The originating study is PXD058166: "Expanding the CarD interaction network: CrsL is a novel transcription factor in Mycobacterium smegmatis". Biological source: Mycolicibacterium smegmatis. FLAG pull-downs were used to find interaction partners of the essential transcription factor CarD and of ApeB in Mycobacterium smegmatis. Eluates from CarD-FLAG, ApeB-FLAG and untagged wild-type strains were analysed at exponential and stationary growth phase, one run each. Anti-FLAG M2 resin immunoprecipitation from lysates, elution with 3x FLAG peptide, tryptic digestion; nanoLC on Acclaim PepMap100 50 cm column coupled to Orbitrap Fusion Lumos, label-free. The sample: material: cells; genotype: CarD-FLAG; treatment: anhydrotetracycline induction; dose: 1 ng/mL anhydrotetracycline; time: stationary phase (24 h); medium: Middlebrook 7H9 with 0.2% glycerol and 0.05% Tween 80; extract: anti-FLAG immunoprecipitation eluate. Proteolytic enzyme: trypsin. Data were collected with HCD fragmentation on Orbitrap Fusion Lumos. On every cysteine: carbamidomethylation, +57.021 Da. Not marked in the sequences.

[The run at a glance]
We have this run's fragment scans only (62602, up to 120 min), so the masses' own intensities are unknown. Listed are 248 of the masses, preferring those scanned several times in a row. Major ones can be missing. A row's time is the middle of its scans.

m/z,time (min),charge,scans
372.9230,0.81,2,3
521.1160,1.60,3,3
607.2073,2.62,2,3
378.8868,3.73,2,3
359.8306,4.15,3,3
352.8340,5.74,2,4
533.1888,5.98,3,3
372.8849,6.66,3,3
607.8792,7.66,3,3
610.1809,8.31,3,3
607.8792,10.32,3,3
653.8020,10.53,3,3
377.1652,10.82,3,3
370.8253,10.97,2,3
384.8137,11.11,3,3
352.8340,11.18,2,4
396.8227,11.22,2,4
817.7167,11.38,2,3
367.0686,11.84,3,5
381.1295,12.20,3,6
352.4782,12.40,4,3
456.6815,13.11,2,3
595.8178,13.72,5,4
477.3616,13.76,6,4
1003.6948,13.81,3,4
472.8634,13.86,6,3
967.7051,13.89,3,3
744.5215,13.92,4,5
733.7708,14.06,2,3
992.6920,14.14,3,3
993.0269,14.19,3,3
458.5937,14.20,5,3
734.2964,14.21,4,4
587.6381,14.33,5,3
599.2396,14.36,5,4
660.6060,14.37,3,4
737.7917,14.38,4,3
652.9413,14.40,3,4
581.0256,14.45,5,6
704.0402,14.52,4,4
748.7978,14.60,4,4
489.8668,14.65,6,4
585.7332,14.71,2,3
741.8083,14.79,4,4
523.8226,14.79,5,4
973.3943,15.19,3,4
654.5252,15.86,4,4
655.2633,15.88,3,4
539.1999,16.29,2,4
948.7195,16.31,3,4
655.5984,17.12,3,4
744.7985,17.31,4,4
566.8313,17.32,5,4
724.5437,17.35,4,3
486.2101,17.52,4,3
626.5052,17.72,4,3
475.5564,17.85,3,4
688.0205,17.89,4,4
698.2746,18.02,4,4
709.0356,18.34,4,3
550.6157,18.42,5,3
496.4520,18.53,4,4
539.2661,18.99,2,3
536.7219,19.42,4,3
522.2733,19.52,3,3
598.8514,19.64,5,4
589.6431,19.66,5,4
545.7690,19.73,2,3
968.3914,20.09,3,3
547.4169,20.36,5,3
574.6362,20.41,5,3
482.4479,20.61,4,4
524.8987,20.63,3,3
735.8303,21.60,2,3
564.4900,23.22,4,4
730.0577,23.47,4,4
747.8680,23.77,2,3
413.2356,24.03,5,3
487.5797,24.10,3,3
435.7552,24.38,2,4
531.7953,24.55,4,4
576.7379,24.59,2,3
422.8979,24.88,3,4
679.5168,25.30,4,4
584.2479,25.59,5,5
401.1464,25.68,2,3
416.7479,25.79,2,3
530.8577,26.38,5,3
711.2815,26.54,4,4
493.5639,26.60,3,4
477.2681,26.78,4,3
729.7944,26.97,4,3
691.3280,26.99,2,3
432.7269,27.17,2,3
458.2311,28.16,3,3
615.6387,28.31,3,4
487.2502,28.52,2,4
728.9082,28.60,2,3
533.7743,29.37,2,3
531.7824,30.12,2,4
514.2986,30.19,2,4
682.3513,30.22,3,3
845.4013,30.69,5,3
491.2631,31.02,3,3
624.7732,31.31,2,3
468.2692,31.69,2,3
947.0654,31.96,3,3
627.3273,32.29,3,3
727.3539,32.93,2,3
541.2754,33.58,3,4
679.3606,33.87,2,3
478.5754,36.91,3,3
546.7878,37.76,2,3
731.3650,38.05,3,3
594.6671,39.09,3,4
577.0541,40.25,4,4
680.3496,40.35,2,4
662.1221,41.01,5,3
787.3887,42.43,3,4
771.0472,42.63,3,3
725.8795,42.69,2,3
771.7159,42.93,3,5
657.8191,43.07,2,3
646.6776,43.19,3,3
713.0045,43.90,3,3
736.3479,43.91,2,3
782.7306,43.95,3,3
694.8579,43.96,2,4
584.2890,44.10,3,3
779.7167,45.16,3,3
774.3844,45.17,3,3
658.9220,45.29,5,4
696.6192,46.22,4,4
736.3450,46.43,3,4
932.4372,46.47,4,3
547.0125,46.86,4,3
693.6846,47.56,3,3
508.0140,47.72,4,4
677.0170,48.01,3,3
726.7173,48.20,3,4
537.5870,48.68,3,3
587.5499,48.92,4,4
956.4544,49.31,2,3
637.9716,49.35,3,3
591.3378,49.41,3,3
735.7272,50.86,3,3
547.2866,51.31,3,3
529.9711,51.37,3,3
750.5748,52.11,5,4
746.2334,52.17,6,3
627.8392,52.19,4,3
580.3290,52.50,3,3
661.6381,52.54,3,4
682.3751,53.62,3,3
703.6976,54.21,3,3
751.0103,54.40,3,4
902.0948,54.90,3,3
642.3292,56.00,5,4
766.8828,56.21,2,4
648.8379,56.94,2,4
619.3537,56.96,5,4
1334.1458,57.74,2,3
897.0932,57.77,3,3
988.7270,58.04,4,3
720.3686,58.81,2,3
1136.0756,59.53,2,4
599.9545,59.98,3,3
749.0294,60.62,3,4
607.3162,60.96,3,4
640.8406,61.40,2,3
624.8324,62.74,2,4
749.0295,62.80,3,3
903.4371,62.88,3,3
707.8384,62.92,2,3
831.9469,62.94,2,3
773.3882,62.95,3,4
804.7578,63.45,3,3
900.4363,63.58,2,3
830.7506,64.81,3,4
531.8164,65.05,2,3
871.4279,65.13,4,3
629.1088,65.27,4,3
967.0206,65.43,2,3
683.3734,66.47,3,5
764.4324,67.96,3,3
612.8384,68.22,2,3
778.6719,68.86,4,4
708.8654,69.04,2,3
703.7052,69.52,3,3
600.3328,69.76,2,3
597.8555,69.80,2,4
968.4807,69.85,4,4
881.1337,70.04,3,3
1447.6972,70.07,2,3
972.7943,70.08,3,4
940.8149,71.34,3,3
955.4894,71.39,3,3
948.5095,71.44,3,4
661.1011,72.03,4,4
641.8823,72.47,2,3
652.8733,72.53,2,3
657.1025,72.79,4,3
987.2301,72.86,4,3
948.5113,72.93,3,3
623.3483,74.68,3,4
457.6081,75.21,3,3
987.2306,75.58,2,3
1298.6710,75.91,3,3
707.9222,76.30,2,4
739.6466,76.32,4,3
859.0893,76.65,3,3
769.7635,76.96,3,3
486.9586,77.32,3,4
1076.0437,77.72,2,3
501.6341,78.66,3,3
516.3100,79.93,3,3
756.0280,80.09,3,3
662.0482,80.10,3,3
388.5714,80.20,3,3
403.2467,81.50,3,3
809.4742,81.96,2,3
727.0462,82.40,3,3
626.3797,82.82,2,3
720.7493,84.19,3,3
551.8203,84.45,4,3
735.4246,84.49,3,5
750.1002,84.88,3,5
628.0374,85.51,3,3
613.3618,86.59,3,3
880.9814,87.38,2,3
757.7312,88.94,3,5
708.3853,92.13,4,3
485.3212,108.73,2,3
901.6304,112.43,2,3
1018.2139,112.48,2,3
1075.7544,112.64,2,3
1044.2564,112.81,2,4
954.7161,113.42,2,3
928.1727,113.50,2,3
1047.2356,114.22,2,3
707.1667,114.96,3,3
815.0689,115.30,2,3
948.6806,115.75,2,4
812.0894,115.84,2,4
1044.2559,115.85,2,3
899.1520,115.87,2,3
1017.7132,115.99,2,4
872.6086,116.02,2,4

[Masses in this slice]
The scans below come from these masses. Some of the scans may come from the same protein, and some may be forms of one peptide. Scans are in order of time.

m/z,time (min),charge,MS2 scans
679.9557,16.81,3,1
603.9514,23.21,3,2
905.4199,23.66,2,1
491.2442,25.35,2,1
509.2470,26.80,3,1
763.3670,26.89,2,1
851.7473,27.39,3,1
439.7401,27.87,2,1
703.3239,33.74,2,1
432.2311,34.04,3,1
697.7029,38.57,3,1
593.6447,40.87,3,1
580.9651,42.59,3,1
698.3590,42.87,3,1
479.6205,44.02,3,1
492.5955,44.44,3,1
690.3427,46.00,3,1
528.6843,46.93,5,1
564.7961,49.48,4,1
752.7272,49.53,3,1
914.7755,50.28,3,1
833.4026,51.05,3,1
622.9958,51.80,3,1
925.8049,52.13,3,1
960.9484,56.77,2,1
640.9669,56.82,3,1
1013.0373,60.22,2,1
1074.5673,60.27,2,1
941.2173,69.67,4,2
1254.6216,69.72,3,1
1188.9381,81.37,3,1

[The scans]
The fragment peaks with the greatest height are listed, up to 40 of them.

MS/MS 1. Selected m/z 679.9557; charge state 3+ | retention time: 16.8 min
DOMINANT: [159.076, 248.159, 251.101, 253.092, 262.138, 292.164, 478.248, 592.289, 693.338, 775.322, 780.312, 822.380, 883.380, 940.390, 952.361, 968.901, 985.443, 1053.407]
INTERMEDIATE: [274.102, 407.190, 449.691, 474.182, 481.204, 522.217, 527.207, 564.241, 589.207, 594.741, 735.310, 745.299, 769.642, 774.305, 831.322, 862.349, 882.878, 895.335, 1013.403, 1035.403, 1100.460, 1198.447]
Call: TGDTDREYDYETNTETK
Chance of being right: 0.99
Runners-up: n/a
Peak assignments:
y2+	248.159
y4+	478.248
y5+	592.289
y6+	693.338
y7+	822.380
y8+	985.443
y9+	1100.460
y14++	882.878
y15++	940.390
y16++	968.901
b2+	159.076
b3+	274.102
b7+	775.322
b9+	1053.407
b9++	527.207
b14++	831.322
b9-H2O+	1035.403
internal DREY	564.241
y14++ M+1	883.380

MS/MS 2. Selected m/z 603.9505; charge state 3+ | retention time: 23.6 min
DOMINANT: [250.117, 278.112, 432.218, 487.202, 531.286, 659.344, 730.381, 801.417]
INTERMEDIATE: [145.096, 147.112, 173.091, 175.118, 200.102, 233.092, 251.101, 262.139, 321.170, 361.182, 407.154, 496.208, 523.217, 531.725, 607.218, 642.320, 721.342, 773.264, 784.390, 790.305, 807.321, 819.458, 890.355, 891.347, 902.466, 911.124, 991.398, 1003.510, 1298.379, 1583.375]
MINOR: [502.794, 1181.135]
Call: NYENTGQTTAAQVAADR
Chance of being right: 0.99
Runners-up: n/a
Peak assignments:
y1+	175.118
y3+	361.182
y4+	432.218
y5+	531.286
y6+	659.344
y7+	730.381
y8+	801.417
y9+	902.466
y10+	1003.510
b2+	278.112
b3+	407.154
b7+	807.321
y6-NH3+	642.320
y6-H2O++	321.170
y8-NH3+	784.390
b8-H2O+	890.355
b8-NH3+	891.347
b9-H2O+	991.398
a2+	250.117
internal TA-CO	145.096
internal TA	173.091
internal AQ	200.102

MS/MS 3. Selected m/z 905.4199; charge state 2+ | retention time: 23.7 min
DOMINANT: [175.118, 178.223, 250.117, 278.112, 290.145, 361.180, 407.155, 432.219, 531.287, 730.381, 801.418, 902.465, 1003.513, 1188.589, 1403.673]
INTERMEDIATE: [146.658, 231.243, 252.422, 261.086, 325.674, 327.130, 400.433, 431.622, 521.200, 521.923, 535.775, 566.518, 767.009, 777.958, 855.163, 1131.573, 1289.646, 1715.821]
Same neutral mass as scan 2, at another charge and at about the same time. Recurring here: that scan's y1+, y3+, y4+, y5+, y7+, y8+, y9+ and y10+.
Call: NYENTGQTTAAQVAADR
Chance of being right: 0.99
Runners-up: n/a
Peak assignments:
y1+	175.118
y2+	290.145
y3+	361.180
y4+	432.219
y5+	531.287
y7+	730.381
y8+	801.418
y9+	902.465
y10+	1003.513
y11+	1131.573
y12+	1188.589
y13+	1289.646
y14+	1403.673
b2+	278.112
b3+	407.155
b4+	521.200
b2-NH3+	261.086
a2+	250.117

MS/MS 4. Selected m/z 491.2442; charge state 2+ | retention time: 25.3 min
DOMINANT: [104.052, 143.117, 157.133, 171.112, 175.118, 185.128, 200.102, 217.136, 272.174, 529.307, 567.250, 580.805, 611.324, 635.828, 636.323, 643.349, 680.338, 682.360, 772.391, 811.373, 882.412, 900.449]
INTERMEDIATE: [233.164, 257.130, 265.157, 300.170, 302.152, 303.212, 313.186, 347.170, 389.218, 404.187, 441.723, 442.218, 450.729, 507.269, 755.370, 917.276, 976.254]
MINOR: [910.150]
Call: VAMLYNDR
Chance of being right: 0.99
Runners-up: n/a
Peak assignments:
y1+	175.118
y3+	404.187
y4+	567.250
y5+	680.338
y6+	811.373
y7+	882.412
b2+	171.112
b3+	302.152
a2+	143.117
imm(M)	104.052
Likely also present: LAQFLQENPERK/3 at m/z 491.60, with b2+ 185.128, y2+ 303.212, b3+ 313.186, y4+ 529.307, y5+ 643.349, y6+ 772.391, y7+ 900.449

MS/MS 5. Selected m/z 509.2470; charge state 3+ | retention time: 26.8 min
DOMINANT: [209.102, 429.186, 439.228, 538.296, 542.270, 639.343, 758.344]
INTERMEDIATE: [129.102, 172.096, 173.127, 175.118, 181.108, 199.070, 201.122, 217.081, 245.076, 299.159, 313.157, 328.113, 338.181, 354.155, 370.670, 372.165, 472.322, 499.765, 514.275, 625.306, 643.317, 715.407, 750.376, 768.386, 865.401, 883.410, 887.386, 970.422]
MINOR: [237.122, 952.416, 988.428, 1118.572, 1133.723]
Call: HAYGLTDETVTYR
Chance of being right: 0.99
Runners-up: n/a
Peak assignments:
y1+	175.118
y2+	338.181
y3+	439.228
y4+	538.296
y5+	639.343
y6+	768.386
y7+	883.410
b2+	209.102
b3+	372.165
b4+	429.186
b5+	542.270
b6+	643.317
b7+	758.344
b8+	887.386
b9+	988.428
y6-H2O+	750.376
y7-H2O+	865.401
b3-H2O+	354.155
b6-H2O+	625.306
b6-H2O++	313.157
b7-H2O++	370.670
b9-H2O+	970.422
a2+	181.108
a5+	514.275
internal TV-CO	173.127
internal TD-H2O	199.070
internal TV	201.122
internal TD	217.081
internal DE	245.076

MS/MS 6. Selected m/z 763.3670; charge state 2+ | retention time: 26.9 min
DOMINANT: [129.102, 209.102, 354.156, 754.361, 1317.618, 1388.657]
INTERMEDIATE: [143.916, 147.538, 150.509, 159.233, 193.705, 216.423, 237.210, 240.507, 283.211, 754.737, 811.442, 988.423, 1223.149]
Call: HAYGLTDETVTYR
Chance of being right: 0.90
Runners-up: n/a
Peak assignments:
y11+	1317.618
y12+	1388.657
b2+	209.102
b9+	988.423
b3-H2O+	354.156
prec-H2O++	754.361

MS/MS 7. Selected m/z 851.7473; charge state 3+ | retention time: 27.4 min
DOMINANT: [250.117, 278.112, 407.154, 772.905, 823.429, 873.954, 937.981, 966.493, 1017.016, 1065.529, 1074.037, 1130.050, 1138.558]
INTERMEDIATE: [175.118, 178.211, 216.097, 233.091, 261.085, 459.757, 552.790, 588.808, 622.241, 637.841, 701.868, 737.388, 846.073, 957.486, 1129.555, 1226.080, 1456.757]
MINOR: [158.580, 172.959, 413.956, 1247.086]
Compared with scan 2, this peptide measures about 743.39 Da heavier. The peaks in common include scan 2's b2+, b3+ and y1+.
Call: NYENTGQTTAAQVAADRATTSNIR
Chance of being right: 0.99
Runners-up: n/a
Peak assignments:
y1+	175.118
y8++	459.757
y10++	552.790
y12++	637.841
y13++	701.868
y14++	737.388
y15++	772.905
y16++	823.429
y17++	873.954
y18++	937.981
y19++	966.493
y20++	1017.016
y21++	1074.037
y22++	1138.558
b2+	278.112
b3+	407.154
b5+	622.241
y19-H2O++	957.486
y21-NH3++	1065.529
y22-H2O++	1129.555
y22-NH3++	1130.050
b2-NH3+	261.085
a2+	250.117
prec-NH3+++	846.073
internal NT	216.097

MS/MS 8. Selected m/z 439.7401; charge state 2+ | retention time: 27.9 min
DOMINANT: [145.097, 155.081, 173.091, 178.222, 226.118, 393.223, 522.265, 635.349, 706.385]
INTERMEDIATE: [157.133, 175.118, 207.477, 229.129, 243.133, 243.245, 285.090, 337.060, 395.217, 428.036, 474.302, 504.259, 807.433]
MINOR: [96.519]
Call: ATALEFAR
Chance of being right: 0.99
Runners-up: n/a
Peak assignments:
y1+	175.118
y3+	393.223
y4+	522.265
y5+	635.349
y6+	706.385
y7+	807.433
b2+	173.091
y2-NH3+	229.129
y4-H2O+	504.259
y7-H2O++	395.217
b2-H2O+	155.081
b3-H2O+	226.118
a2+	145.097
internal LE	243.133

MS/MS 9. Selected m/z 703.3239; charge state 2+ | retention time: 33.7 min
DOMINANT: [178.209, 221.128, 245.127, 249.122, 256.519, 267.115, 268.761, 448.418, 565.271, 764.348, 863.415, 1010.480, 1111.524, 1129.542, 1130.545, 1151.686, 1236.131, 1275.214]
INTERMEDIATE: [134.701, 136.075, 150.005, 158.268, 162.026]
Call: MYTFVTSQDGTR
Chance of being right: 0.90
Runners-up: n/a
Peak assignments:
y7+	764.348
y8+	863.415
y9+	1010.480
y10+	1111.524
a2+	267.115
imm(Y)	136.075

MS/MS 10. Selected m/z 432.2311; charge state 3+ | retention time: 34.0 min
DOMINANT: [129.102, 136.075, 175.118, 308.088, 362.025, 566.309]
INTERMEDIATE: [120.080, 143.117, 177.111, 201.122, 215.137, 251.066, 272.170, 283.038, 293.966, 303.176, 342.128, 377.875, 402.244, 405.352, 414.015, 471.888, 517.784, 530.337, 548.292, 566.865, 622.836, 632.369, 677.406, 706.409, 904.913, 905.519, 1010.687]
Call: YPEDLFKVQR
Chance of being right: 0.99
Runners-up: n/a
Peak assignments:
y1+	175.118
y2+	303.176
y3+	402.244
y4+	530.337
y5+	677.406
y7+	905.519
y8++	517.784
y9++	566.309
y9+++	377.875
internal PED	342.128
imm(F)	120.080
imm(Y)	136.075

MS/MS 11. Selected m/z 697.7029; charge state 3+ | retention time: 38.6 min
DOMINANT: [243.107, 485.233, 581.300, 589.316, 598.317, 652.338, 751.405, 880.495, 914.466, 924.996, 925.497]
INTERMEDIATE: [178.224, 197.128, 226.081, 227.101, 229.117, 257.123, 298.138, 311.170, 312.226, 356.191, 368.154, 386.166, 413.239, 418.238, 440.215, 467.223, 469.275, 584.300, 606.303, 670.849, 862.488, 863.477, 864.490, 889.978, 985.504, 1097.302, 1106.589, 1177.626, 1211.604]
Call: NQALRPVTPEAYVAYGVSR
Chance of being right: 0.90
Runners-up: n/a
Peak assignments:
y4+	418.238
y5+	581.300
y6+	652.338
y7+	751.405
y8+	914.466
y9+	985.504
y11+	1211.604
y11++	606.303
y17++	924.996
b2+	243.107
b8+	880.495
b10+	1106.589
b11+	1177.626
b11++	589.316
b12++	670.849
b2-NH3+	226.081
b8-H2O+	862.488
b8-NH3+	863.477
internal PV	197.128
internal PE	227.101
internal PEA	298.138
y17++ M+1	925.497

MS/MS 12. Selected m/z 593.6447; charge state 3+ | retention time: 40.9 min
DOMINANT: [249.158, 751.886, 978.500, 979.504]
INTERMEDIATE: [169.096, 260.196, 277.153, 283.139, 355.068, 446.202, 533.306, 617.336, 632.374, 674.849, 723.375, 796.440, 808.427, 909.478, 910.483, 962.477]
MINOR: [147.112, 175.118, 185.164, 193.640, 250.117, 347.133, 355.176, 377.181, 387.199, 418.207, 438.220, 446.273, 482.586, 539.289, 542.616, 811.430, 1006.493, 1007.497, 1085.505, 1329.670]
Call: YIGPDGNLRDYVVAAR
Chance of being right: 0.90
Runners-up: n/a
Peak assignments:
y1+	175.118
y11++	617.336
y12++	674.849
y13++	723.375
y13+++	482.586
y14++	751.886
y15++	808.427
y15+++	539.289
b2+	277.153
a2+	249.158

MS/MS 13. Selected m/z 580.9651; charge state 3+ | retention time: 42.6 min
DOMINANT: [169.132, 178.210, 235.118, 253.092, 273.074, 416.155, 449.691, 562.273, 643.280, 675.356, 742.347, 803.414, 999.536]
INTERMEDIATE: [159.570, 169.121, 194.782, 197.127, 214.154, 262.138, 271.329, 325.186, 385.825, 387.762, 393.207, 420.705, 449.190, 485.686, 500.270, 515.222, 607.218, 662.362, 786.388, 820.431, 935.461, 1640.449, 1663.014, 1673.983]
Call: DHYVQVPVQLICNR
Chance of being right: 0.99
Runners-up: n/a
Peak assignments:
y3+	449.190
y4+	562.273
y5+	675.356
y6+	803.414
y8+	999.536
y8++	500.270
b2+	253.092
b3+	416.155
b4+	515.222
b5+	643.280
b6+	742.347
y6-NH3+	786.388
internal VP-CO	169.132
internal VP	197.127
internal QVP	325.186

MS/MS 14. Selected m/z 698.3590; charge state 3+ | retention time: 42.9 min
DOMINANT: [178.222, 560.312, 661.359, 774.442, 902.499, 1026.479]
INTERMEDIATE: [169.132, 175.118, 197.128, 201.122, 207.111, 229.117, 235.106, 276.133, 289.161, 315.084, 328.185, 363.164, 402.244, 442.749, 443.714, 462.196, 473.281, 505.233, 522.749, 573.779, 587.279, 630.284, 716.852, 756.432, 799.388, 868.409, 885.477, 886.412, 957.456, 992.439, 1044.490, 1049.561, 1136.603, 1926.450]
Call: DLVKNDNSASFQLTSALNR
Chance of being right: 0.99
Runners-up: n/a
Peak assignments:
y1+	175.118
y2+	289.161
y3+	402.244
y4+	473.281
y5+	560.312
y6+	661.359
y7+	774.442
y8+	902.499
y9+	1049.561
y10+	1136.603
b2+	229.117
b3+	328.185
b7+	799.388
b8++	443.714
b9+	957.456
b10+	1044.490
b10++	522.749
b13++	716.852
y7-H2O+	756.432
y8-NH3+	885.477
y8-H2O++	442.749
b8-H2O+	868.409
b10-H2O+	1026.479
b11-H2O++	587.279
a2+	201.122
internal SF-CO	207.111
internal SF	235.106
internal FQ	276.133
internal SFQ	363.164

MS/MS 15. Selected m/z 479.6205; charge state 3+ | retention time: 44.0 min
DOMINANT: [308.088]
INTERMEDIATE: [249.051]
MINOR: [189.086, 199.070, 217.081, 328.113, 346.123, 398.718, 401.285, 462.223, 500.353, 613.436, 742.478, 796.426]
Call: LTVLTIPGQVNGPK
Chance of being right: 0.60
Runners-up: something unlisted 0.40
Peak assignments:
y8+	796.426
y8++	398.718

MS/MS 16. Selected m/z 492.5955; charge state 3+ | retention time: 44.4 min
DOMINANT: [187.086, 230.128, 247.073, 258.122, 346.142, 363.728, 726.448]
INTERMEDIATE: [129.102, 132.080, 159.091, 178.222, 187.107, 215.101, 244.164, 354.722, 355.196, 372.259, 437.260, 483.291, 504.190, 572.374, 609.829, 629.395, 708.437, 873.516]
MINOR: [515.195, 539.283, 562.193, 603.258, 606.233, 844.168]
Call: AWMDVFPGTVKPK
Chance of being right: 0.99
Runners-up: n/a
Peak assignments:
y2+	244.164
y3+	372.259
y5+	572.374
y6+	629.395
y7+	726.448
y7++	363.728
y8+	873.516
y8++	437.260
y11++	609.829
b2+	258.122
b4+	504.190
b5+	603.258
y1-H2O+	129.102
y7-H2O+	708.437
y7-H2O++	354.722
a2+	230.128
internal DV-CO	187.107
internal DV	215.101
internal MD	247.073
internal MDV	346.142
internal PGTV	355.196
internal PGTVK	483.291
imm(W)	159.091

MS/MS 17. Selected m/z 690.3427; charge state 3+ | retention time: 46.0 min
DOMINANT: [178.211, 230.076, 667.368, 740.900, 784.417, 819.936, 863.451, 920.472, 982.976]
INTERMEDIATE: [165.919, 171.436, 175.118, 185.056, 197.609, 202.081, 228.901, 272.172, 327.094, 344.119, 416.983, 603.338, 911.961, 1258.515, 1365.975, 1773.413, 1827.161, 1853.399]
Call: NDNSASFQLTSALNRFQR
Chance of being right: 0.90
Runners-up: n/a
Peak assignments:
y1+	175.118
y10++	603.338
y11++	667.368
y12++	740.900
y13++	784.417
y14++	819.936
y15++	863.451
y16++	920.472
b2+	230.076
b3+	344.119
y16-NH3++	911.961
b3-NH3+	327.094
a2+	202.081

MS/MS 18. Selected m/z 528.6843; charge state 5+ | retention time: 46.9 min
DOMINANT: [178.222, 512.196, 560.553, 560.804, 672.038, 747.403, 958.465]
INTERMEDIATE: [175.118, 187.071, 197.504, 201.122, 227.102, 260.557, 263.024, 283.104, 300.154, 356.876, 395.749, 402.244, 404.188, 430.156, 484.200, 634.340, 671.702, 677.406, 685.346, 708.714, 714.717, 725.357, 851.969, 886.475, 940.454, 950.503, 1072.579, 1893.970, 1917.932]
Relative to scan 10, the neutral mass is about 1344.71 Da heavier. Shared peaks include that scan's y1+, y3+ and y5+.
Call: ADITPELQAHLRYPEDLFKVQR
Chance of being right: 0.90
Runners-up: n/a
Peak assignments:
y1+	175.118
y3+	402.244
y5+	677.406
y6++	395.749
y14++	886.475
y15++	950.503
y16+++	671.702
y17+++	714.717
b2+	187.071
b3+	300.154
y16+++ M+1	672.038

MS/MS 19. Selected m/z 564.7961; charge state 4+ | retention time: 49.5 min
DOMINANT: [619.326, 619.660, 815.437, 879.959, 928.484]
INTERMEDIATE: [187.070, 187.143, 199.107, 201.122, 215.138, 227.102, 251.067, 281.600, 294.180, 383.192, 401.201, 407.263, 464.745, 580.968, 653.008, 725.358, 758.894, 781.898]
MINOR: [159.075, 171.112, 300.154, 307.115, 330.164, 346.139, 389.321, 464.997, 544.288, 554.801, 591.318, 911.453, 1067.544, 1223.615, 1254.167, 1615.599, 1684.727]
Against scan 18, the neutral mass is about 383.23 Da lighter. Recurring here: scan 18's b2+ and b3+. Moved by the same mass, divided by the ion's charge: that scan's y5+ to 294.180 (y2+ here), y15++ to 758.894 (y12++ here).
Call: ADITPELQAHLRYPEDLFK
Chance of being right: 0.99
Runners-up: n/a
Peak assignments:
y2+	294.180
y3+	407.263
y7+	911.453
y8+	1067.544
y12++	758.894
y13++	815.437
y14++	879.959
y15++	928.484
y15+++	619.326
y16+++	653.008
b2+	187.070
b3+	300.154
b4+	401.201
b4-H2O+	383.192
a2+	159.075
internal TP-CO	171.112
internal IT-CO	187.143
internal TP	199.107
internal IT	215.138
internal PE	227.102
internal DIT	330.164
y15+++ M+1	619.660

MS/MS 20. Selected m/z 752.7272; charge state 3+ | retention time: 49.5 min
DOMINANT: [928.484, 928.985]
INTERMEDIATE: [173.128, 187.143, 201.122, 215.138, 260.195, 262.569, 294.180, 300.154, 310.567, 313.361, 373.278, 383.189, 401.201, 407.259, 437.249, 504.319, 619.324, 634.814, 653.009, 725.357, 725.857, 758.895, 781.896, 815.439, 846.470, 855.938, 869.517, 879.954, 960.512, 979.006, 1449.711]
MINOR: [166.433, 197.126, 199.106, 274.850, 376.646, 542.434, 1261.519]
The same neutral mass as scan 19, in a different charge state and at about the same time. The peaks in common include scan 19's b4+, y2+, y3+, y12++, y13++, y14++, y15++ and y16+++.
Call: ADITPELQAHLRYPEDLFK
Chance of being right: 0.90
Runners-up: n/a
Peak assignments:
y2+	294.180
y3+	407.259
y12++	758.895
y13++	815.439
y14++	879.954
y15++	928.484
y16++	979.006
y16+++	653.009
b3+	300.154
b4+	401.201
b4-H2O+	383.189
y15++ M+1	928.985

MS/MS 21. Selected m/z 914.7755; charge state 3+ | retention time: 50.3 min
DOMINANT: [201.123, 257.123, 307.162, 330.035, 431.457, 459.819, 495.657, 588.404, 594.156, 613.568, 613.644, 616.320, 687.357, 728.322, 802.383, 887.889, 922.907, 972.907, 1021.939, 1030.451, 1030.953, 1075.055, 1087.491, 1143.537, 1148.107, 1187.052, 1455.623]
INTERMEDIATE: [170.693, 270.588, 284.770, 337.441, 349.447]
Call: GAQISLLNTANGFGGECHLDAPMVNR
Chance of being right: 0.90
Runners-up: n/a
Peak assignments:
y5+	616.320
y6+	687.357
y7+	802.383
y13++	728.322
y17++	922.907
y19++	1030.451
y21++	1143.537
y22++	1187.052
b3+	257.123
y19-NH3++	1021.939
internal IS	201.123
y19++ M+1	1030.953

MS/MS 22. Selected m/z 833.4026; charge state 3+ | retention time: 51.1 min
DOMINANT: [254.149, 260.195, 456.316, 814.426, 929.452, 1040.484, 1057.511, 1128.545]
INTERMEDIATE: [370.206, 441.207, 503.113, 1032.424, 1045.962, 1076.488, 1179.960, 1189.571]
Call: ATVDAYDGTVTLYAQDENDPVLK
Chance of being right: 0.90
Runners-up: n/a
Peak assignments:
y2+	260.195
y4+	456.316
y7+	814.426
y8+	929.452
y9+	1057.511
y10+	1128.545
y9-NH3+	1040.484
b3-H2O+	254.149
b11-H2O+	1076.488
b12-H2O+	1189.571

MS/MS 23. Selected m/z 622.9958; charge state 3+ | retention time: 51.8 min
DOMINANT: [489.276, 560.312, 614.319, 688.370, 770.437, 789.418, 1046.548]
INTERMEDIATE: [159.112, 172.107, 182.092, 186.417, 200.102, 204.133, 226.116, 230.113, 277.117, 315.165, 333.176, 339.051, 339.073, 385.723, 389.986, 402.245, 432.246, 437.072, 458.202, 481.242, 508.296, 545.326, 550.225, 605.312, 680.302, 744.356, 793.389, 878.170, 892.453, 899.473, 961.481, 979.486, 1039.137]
Call: KAFSDMLVSVTGAASGIGR
Chance of being right: 0.99
Runners-up: n/a
Peak assignments:
y4+	402.245
y5+	489.276
y6+	560.312
y8+	688.370
y9+	789.418
b6+	680.302
b7+	793.389
b8+	892.453
b9+	979.486
y7-NH3+	614.319
b9-H2O+	961.481
b9-H2O++	481.242
internal GAA	200.102
internal TGA	230.113
internal SGIG	315.165

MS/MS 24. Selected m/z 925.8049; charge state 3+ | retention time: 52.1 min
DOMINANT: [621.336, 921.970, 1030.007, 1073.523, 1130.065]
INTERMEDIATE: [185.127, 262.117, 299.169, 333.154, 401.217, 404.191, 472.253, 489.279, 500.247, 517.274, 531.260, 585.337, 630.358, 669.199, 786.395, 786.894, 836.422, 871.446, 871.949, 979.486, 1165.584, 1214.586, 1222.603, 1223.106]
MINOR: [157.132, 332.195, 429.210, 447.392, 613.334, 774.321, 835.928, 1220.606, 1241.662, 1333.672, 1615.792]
Call: LAFNAISTDTAVSQDLGVIGRDNQNR
Chance of being right: 0.99
Runners-up: n/a
Peak assignments:
y4+	531.260
y11+	1241.662
y11++	621.336
y14++	786.395
y15++	835.928
y16++	871.446
y17++	921.970
y18++	979.486
y19++	1030.007
y20++	1073.523
y21++	1130.065
y22++	1165.584
y23++	1222.603
b2+	185.127
b3+	332.195
b5+	517.274
b6+	630.358
b4-NH3+	429.210
b5-NH3+	500.247
b6-NH3+	613.334
a2+	157.132
a5+	489.279
internal FN	262.117
internal NAI	299.169
internal AFN	333.154
internal AFNA	404.191
y14++ M+1	786.894
y15++ M+1	836.422
y16++ M+1	871.949
y23++ M+1	1223.106

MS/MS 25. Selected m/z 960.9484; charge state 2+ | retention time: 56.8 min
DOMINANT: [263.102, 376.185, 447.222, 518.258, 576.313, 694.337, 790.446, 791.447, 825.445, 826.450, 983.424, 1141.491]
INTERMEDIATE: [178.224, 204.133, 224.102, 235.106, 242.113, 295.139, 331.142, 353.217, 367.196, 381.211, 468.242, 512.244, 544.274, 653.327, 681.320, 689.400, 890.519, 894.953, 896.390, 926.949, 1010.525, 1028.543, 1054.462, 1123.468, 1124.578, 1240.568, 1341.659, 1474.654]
Call: DFLAAYVSASSDPETYGK
Chance of being right: 0.99
Runners-up: n/a
Peak assignments:
y2+	204.133
y3+	367.196
y4+	468.242
y6+	694.337
y8+	896.390
y9+	983.424
y10+	1054.462
y11+	1141.491
y12+	1240.568
y14+	1474.654
b2+	263.102
b3+	376.185
b4+	447.222
b5+	518.258
b6+	681.320
a2+	235.106
a6+	653.327

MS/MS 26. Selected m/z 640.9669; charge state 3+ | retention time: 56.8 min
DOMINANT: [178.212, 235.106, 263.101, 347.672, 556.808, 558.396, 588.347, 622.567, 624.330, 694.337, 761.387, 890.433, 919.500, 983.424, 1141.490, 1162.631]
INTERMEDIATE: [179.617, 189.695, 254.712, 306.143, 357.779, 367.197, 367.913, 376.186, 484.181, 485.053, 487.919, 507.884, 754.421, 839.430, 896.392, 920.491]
Same neutral mass as scan 25, at another charge and at about the same time. The peaks in common include that scan's b2+, b3+, y3+, y6+, y8+, y9+ and y11+.
Call: DFLAAYVSASSDPETYGK
Chance of being right: 0.90
Runners-up: n/a
Peak assignments:
y3+	367.197
y6+	694.337
y6++	347.672
y8+	896.392
y9+	983.424
y11+	1141.490
b2+	263.101
b3+	376.186
a2+	235.106
internal AAY	306.143

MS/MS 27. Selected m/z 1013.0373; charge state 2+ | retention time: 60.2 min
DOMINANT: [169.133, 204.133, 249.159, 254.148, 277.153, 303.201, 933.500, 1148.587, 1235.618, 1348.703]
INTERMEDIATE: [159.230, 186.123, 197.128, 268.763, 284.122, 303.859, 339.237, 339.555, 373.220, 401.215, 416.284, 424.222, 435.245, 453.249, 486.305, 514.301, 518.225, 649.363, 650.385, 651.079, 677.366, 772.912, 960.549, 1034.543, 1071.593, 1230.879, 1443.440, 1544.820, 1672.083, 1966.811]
Call: IYFGPVISNTPADYAIVGK
Chance of being right: 0.99
Runners-up: n/a
Peak assignments:
y2+	204.133
y3+	303.201
y4+	416.284
y6+	650.385
y9+	933.500
y10+	1034.543
y11+	1148.587
y12+	1235.618
y13+	1348.703
y15+	1544.820
y15++	772.912
b2+	277.153
b3+	424.222
b6+	677.366
y2-H2O+	186.123
a2+	249.159
a6+	649.363
internal PV-CO	169.133
internal PV	197.128
internal GPV	254.148
internal PAD	284.122
internal FGPV	401.215
internal PADYA	518.225

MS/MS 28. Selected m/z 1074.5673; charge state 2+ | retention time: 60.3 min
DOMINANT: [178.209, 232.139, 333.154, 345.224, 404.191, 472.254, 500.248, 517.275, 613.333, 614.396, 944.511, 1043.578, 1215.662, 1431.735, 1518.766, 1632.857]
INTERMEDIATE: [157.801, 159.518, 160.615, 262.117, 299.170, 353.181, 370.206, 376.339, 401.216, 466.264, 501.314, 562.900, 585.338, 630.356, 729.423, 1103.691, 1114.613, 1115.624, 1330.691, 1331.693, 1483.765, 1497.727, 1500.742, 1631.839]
Against scan 24, the neutral mass is about 627.27 Da lighter. Recurring here: scan 24's b5+ and b6+. Moved by the same mass: scan 24's y11+ to 614.396 (y6+ here).
Call: LAFNAISTDTAVSQDLGVIGR
Chance of being right: 0.99
Runners-up: n/a
Peak assignments:
y2+	232.139
y3+	345.224
y5+	501.314
y6+	614.396
y7+	729.423
y9+	944.511
y10+	1043.578
y11+	1114.613
y12+	1215.662
y13+	1330.691
y14+	1431.735
y15+	1518.766
y16+	1631.839
b5+	517.275
b6+	630.356
b5-NH3+	500.248
b6-NH3+	613.333
internal FN	262.117
internal NAI	299.170
internal AFN	333.154
internal AFNA	404.191
y11+ M+1	1115.624
y13+ M+1	1331.693
y16+ M+1	1632.857

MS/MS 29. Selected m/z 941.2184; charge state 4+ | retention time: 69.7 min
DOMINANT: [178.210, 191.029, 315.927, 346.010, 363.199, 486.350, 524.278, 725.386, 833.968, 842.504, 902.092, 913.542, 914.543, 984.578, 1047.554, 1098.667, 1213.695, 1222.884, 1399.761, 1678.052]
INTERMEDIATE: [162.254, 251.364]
Call: GVANDPNQNGGYPEFLASVVGANGSVISPGPAPLDQPR
Chance of being right: 0.60
Runners-up: something unlisted 0.40
Peak assignments:
y6+	725.386
y6++	363.199
y10+	1047.554
y10++	524.278

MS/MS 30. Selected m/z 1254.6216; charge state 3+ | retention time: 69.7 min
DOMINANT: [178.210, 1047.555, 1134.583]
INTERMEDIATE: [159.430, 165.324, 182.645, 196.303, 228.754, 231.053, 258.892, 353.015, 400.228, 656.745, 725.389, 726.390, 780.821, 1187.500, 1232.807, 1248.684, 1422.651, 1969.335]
Call: GVANDPNQNGGYPEFLASVVGANGSVISPGPAPLDQPR
Chance of being right: 0.60
Runners-up: something unlisted 0.40
Peak assignments:
y3+	400.228
y6+	725.389
y10+	1047.555
y11+	1134.583
b12+	1187.500

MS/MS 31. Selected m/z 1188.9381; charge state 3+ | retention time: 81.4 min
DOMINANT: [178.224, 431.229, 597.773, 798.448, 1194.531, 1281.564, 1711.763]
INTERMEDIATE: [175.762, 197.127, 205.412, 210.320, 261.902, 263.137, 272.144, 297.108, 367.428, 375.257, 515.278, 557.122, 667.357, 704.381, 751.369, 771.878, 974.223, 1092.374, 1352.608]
Call: WGNLLTLPVADGGLLYVAPVYASPGSSDAASSYPR
Chance of being right: 0.60
Runners-up: something unlisted 0.40
Peak assignments:
y7+	751.369
y12+	1194.531
y12++	597.773
y13+	1281.564
y14+	1352.608
b7+	798.448
b6-H2O+	667.357
internal PV	197.127
internal YV	263.137
internal YVAP	431.229

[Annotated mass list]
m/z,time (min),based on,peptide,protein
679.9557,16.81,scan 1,TGDTDREYDYETNTETK,MSMEG_1959
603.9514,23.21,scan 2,NYENTGQTTAAQVAADR,MSMEG_1959
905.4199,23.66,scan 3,NYENTGQTTAAQVAADR,MSMEG_1959
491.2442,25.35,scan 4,VAMLYNDR,MSMEG_1959
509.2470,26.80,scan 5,HAYGLTDETVTYR,MSMEG_1959
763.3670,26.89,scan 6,HAYGLTDETVTYR,MSMEG_1959
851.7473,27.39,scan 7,NYENTGQTTAAQVAADRATTSNIR,MSMEG_1959
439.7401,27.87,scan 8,ATALEFAR,ephD
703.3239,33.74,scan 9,MYTFVTSQDGTR,ephD
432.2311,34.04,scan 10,YPEDLFKVQR,MSMEG_1959
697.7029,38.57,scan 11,NQALRPVTPEAYVAYGVSR,ephD
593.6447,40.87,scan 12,YIGPDGNLRDYVVAAR,MSMEG_1959
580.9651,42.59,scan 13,DHYVQVPVQLICNR,ephD
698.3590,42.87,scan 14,DLVKNDNSASFQLTSALNR,MSMEG_1959
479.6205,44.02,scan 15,LTVLTIPGQVNGPK (uncertain),"MSMEG_1959, if the peptide is right"
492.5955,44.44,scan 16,AWMDVFPGTVKPK,MSMEG_1959
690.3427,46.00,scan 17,NDNSASFQLTSALNRFQR,MSMEG_1959
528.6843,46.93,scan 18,ADITPELQAHLRYPEDLFKVQR,MSMEG_1959
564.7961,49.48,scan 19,ADITPELQAHLRYPEDLFK,MSMEG_1959
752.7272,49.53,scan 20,ADITPELQAHLRYPEDLFK,MSMEG_1959
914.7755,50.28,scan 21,GAQISLLNTANGFGGECHLDAPMVNR,Hydrogenase accessory protein HypB (I7G7P8)
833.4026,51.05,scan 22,ATVDAYDGTVTLYAQDENDPVLK,MSMEG_1959
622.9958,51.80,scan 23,KAFSDMLVSVTGAASGIGR,ephD
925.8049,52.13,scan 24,LAFNAISTDTAVSQDLGVIGRDNQNR,MSMEG_1959
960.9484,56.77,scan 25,DFLAAYVSASSDPETYGK,MSMEG_1959
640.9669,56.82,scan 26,DFLAAYVSASSDPETYGK,MSMEG_1959
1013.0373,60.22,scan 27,IYFGPVISNTPADYAIVGK,MSMEG_1959
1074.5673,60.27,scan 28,LAFNAISTDTAVSQDLGVIGR,MSMEG_1959
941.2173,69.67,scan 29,GVANDPNQNGGYPEFLASVVGANGSVISPGPAPLDQPR (uncertain),"MSMEG_1959, if the peptide is right"
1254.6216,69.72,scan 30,GVANDPNQNGGYPEFLASVVGANGSVISPGPAPLDQPR (uncertain),"MSMEG_1959, if the peptide is right"
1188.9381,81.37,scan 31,WGNLLTLPVADGGLLYVAPVYASPGSSDAASSYPR (uncertain),"MSMEG_1959, if the peptide is right"

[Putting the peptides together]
- Scans 1, 2, 3, 4, 5, 6, 7, 10, 12, 14, 16, 17, 18, 19, 20, 22, 24, 25, 26, 27 and 28: 17 peptides of UPF0182 protein MSMEG_1959/MSMEI_1915 (MSMEG_1959, A0QTT7). These scans cover residues 334-370, 402-417, 492-527, 652-709, 753-792, 807-832 and 873-880 of its 1003 residues. Scans 15, 29, 30 and 31 may belong here too.
- Scans 8, 9, 11, 13 and 23: 5 peptides of Short-chain dehydrogenase/reductase SDR (ephD, I7G4S9). These scans cover residues 1-12, 224-237, 306-332 and 545-563 of its 578 residues.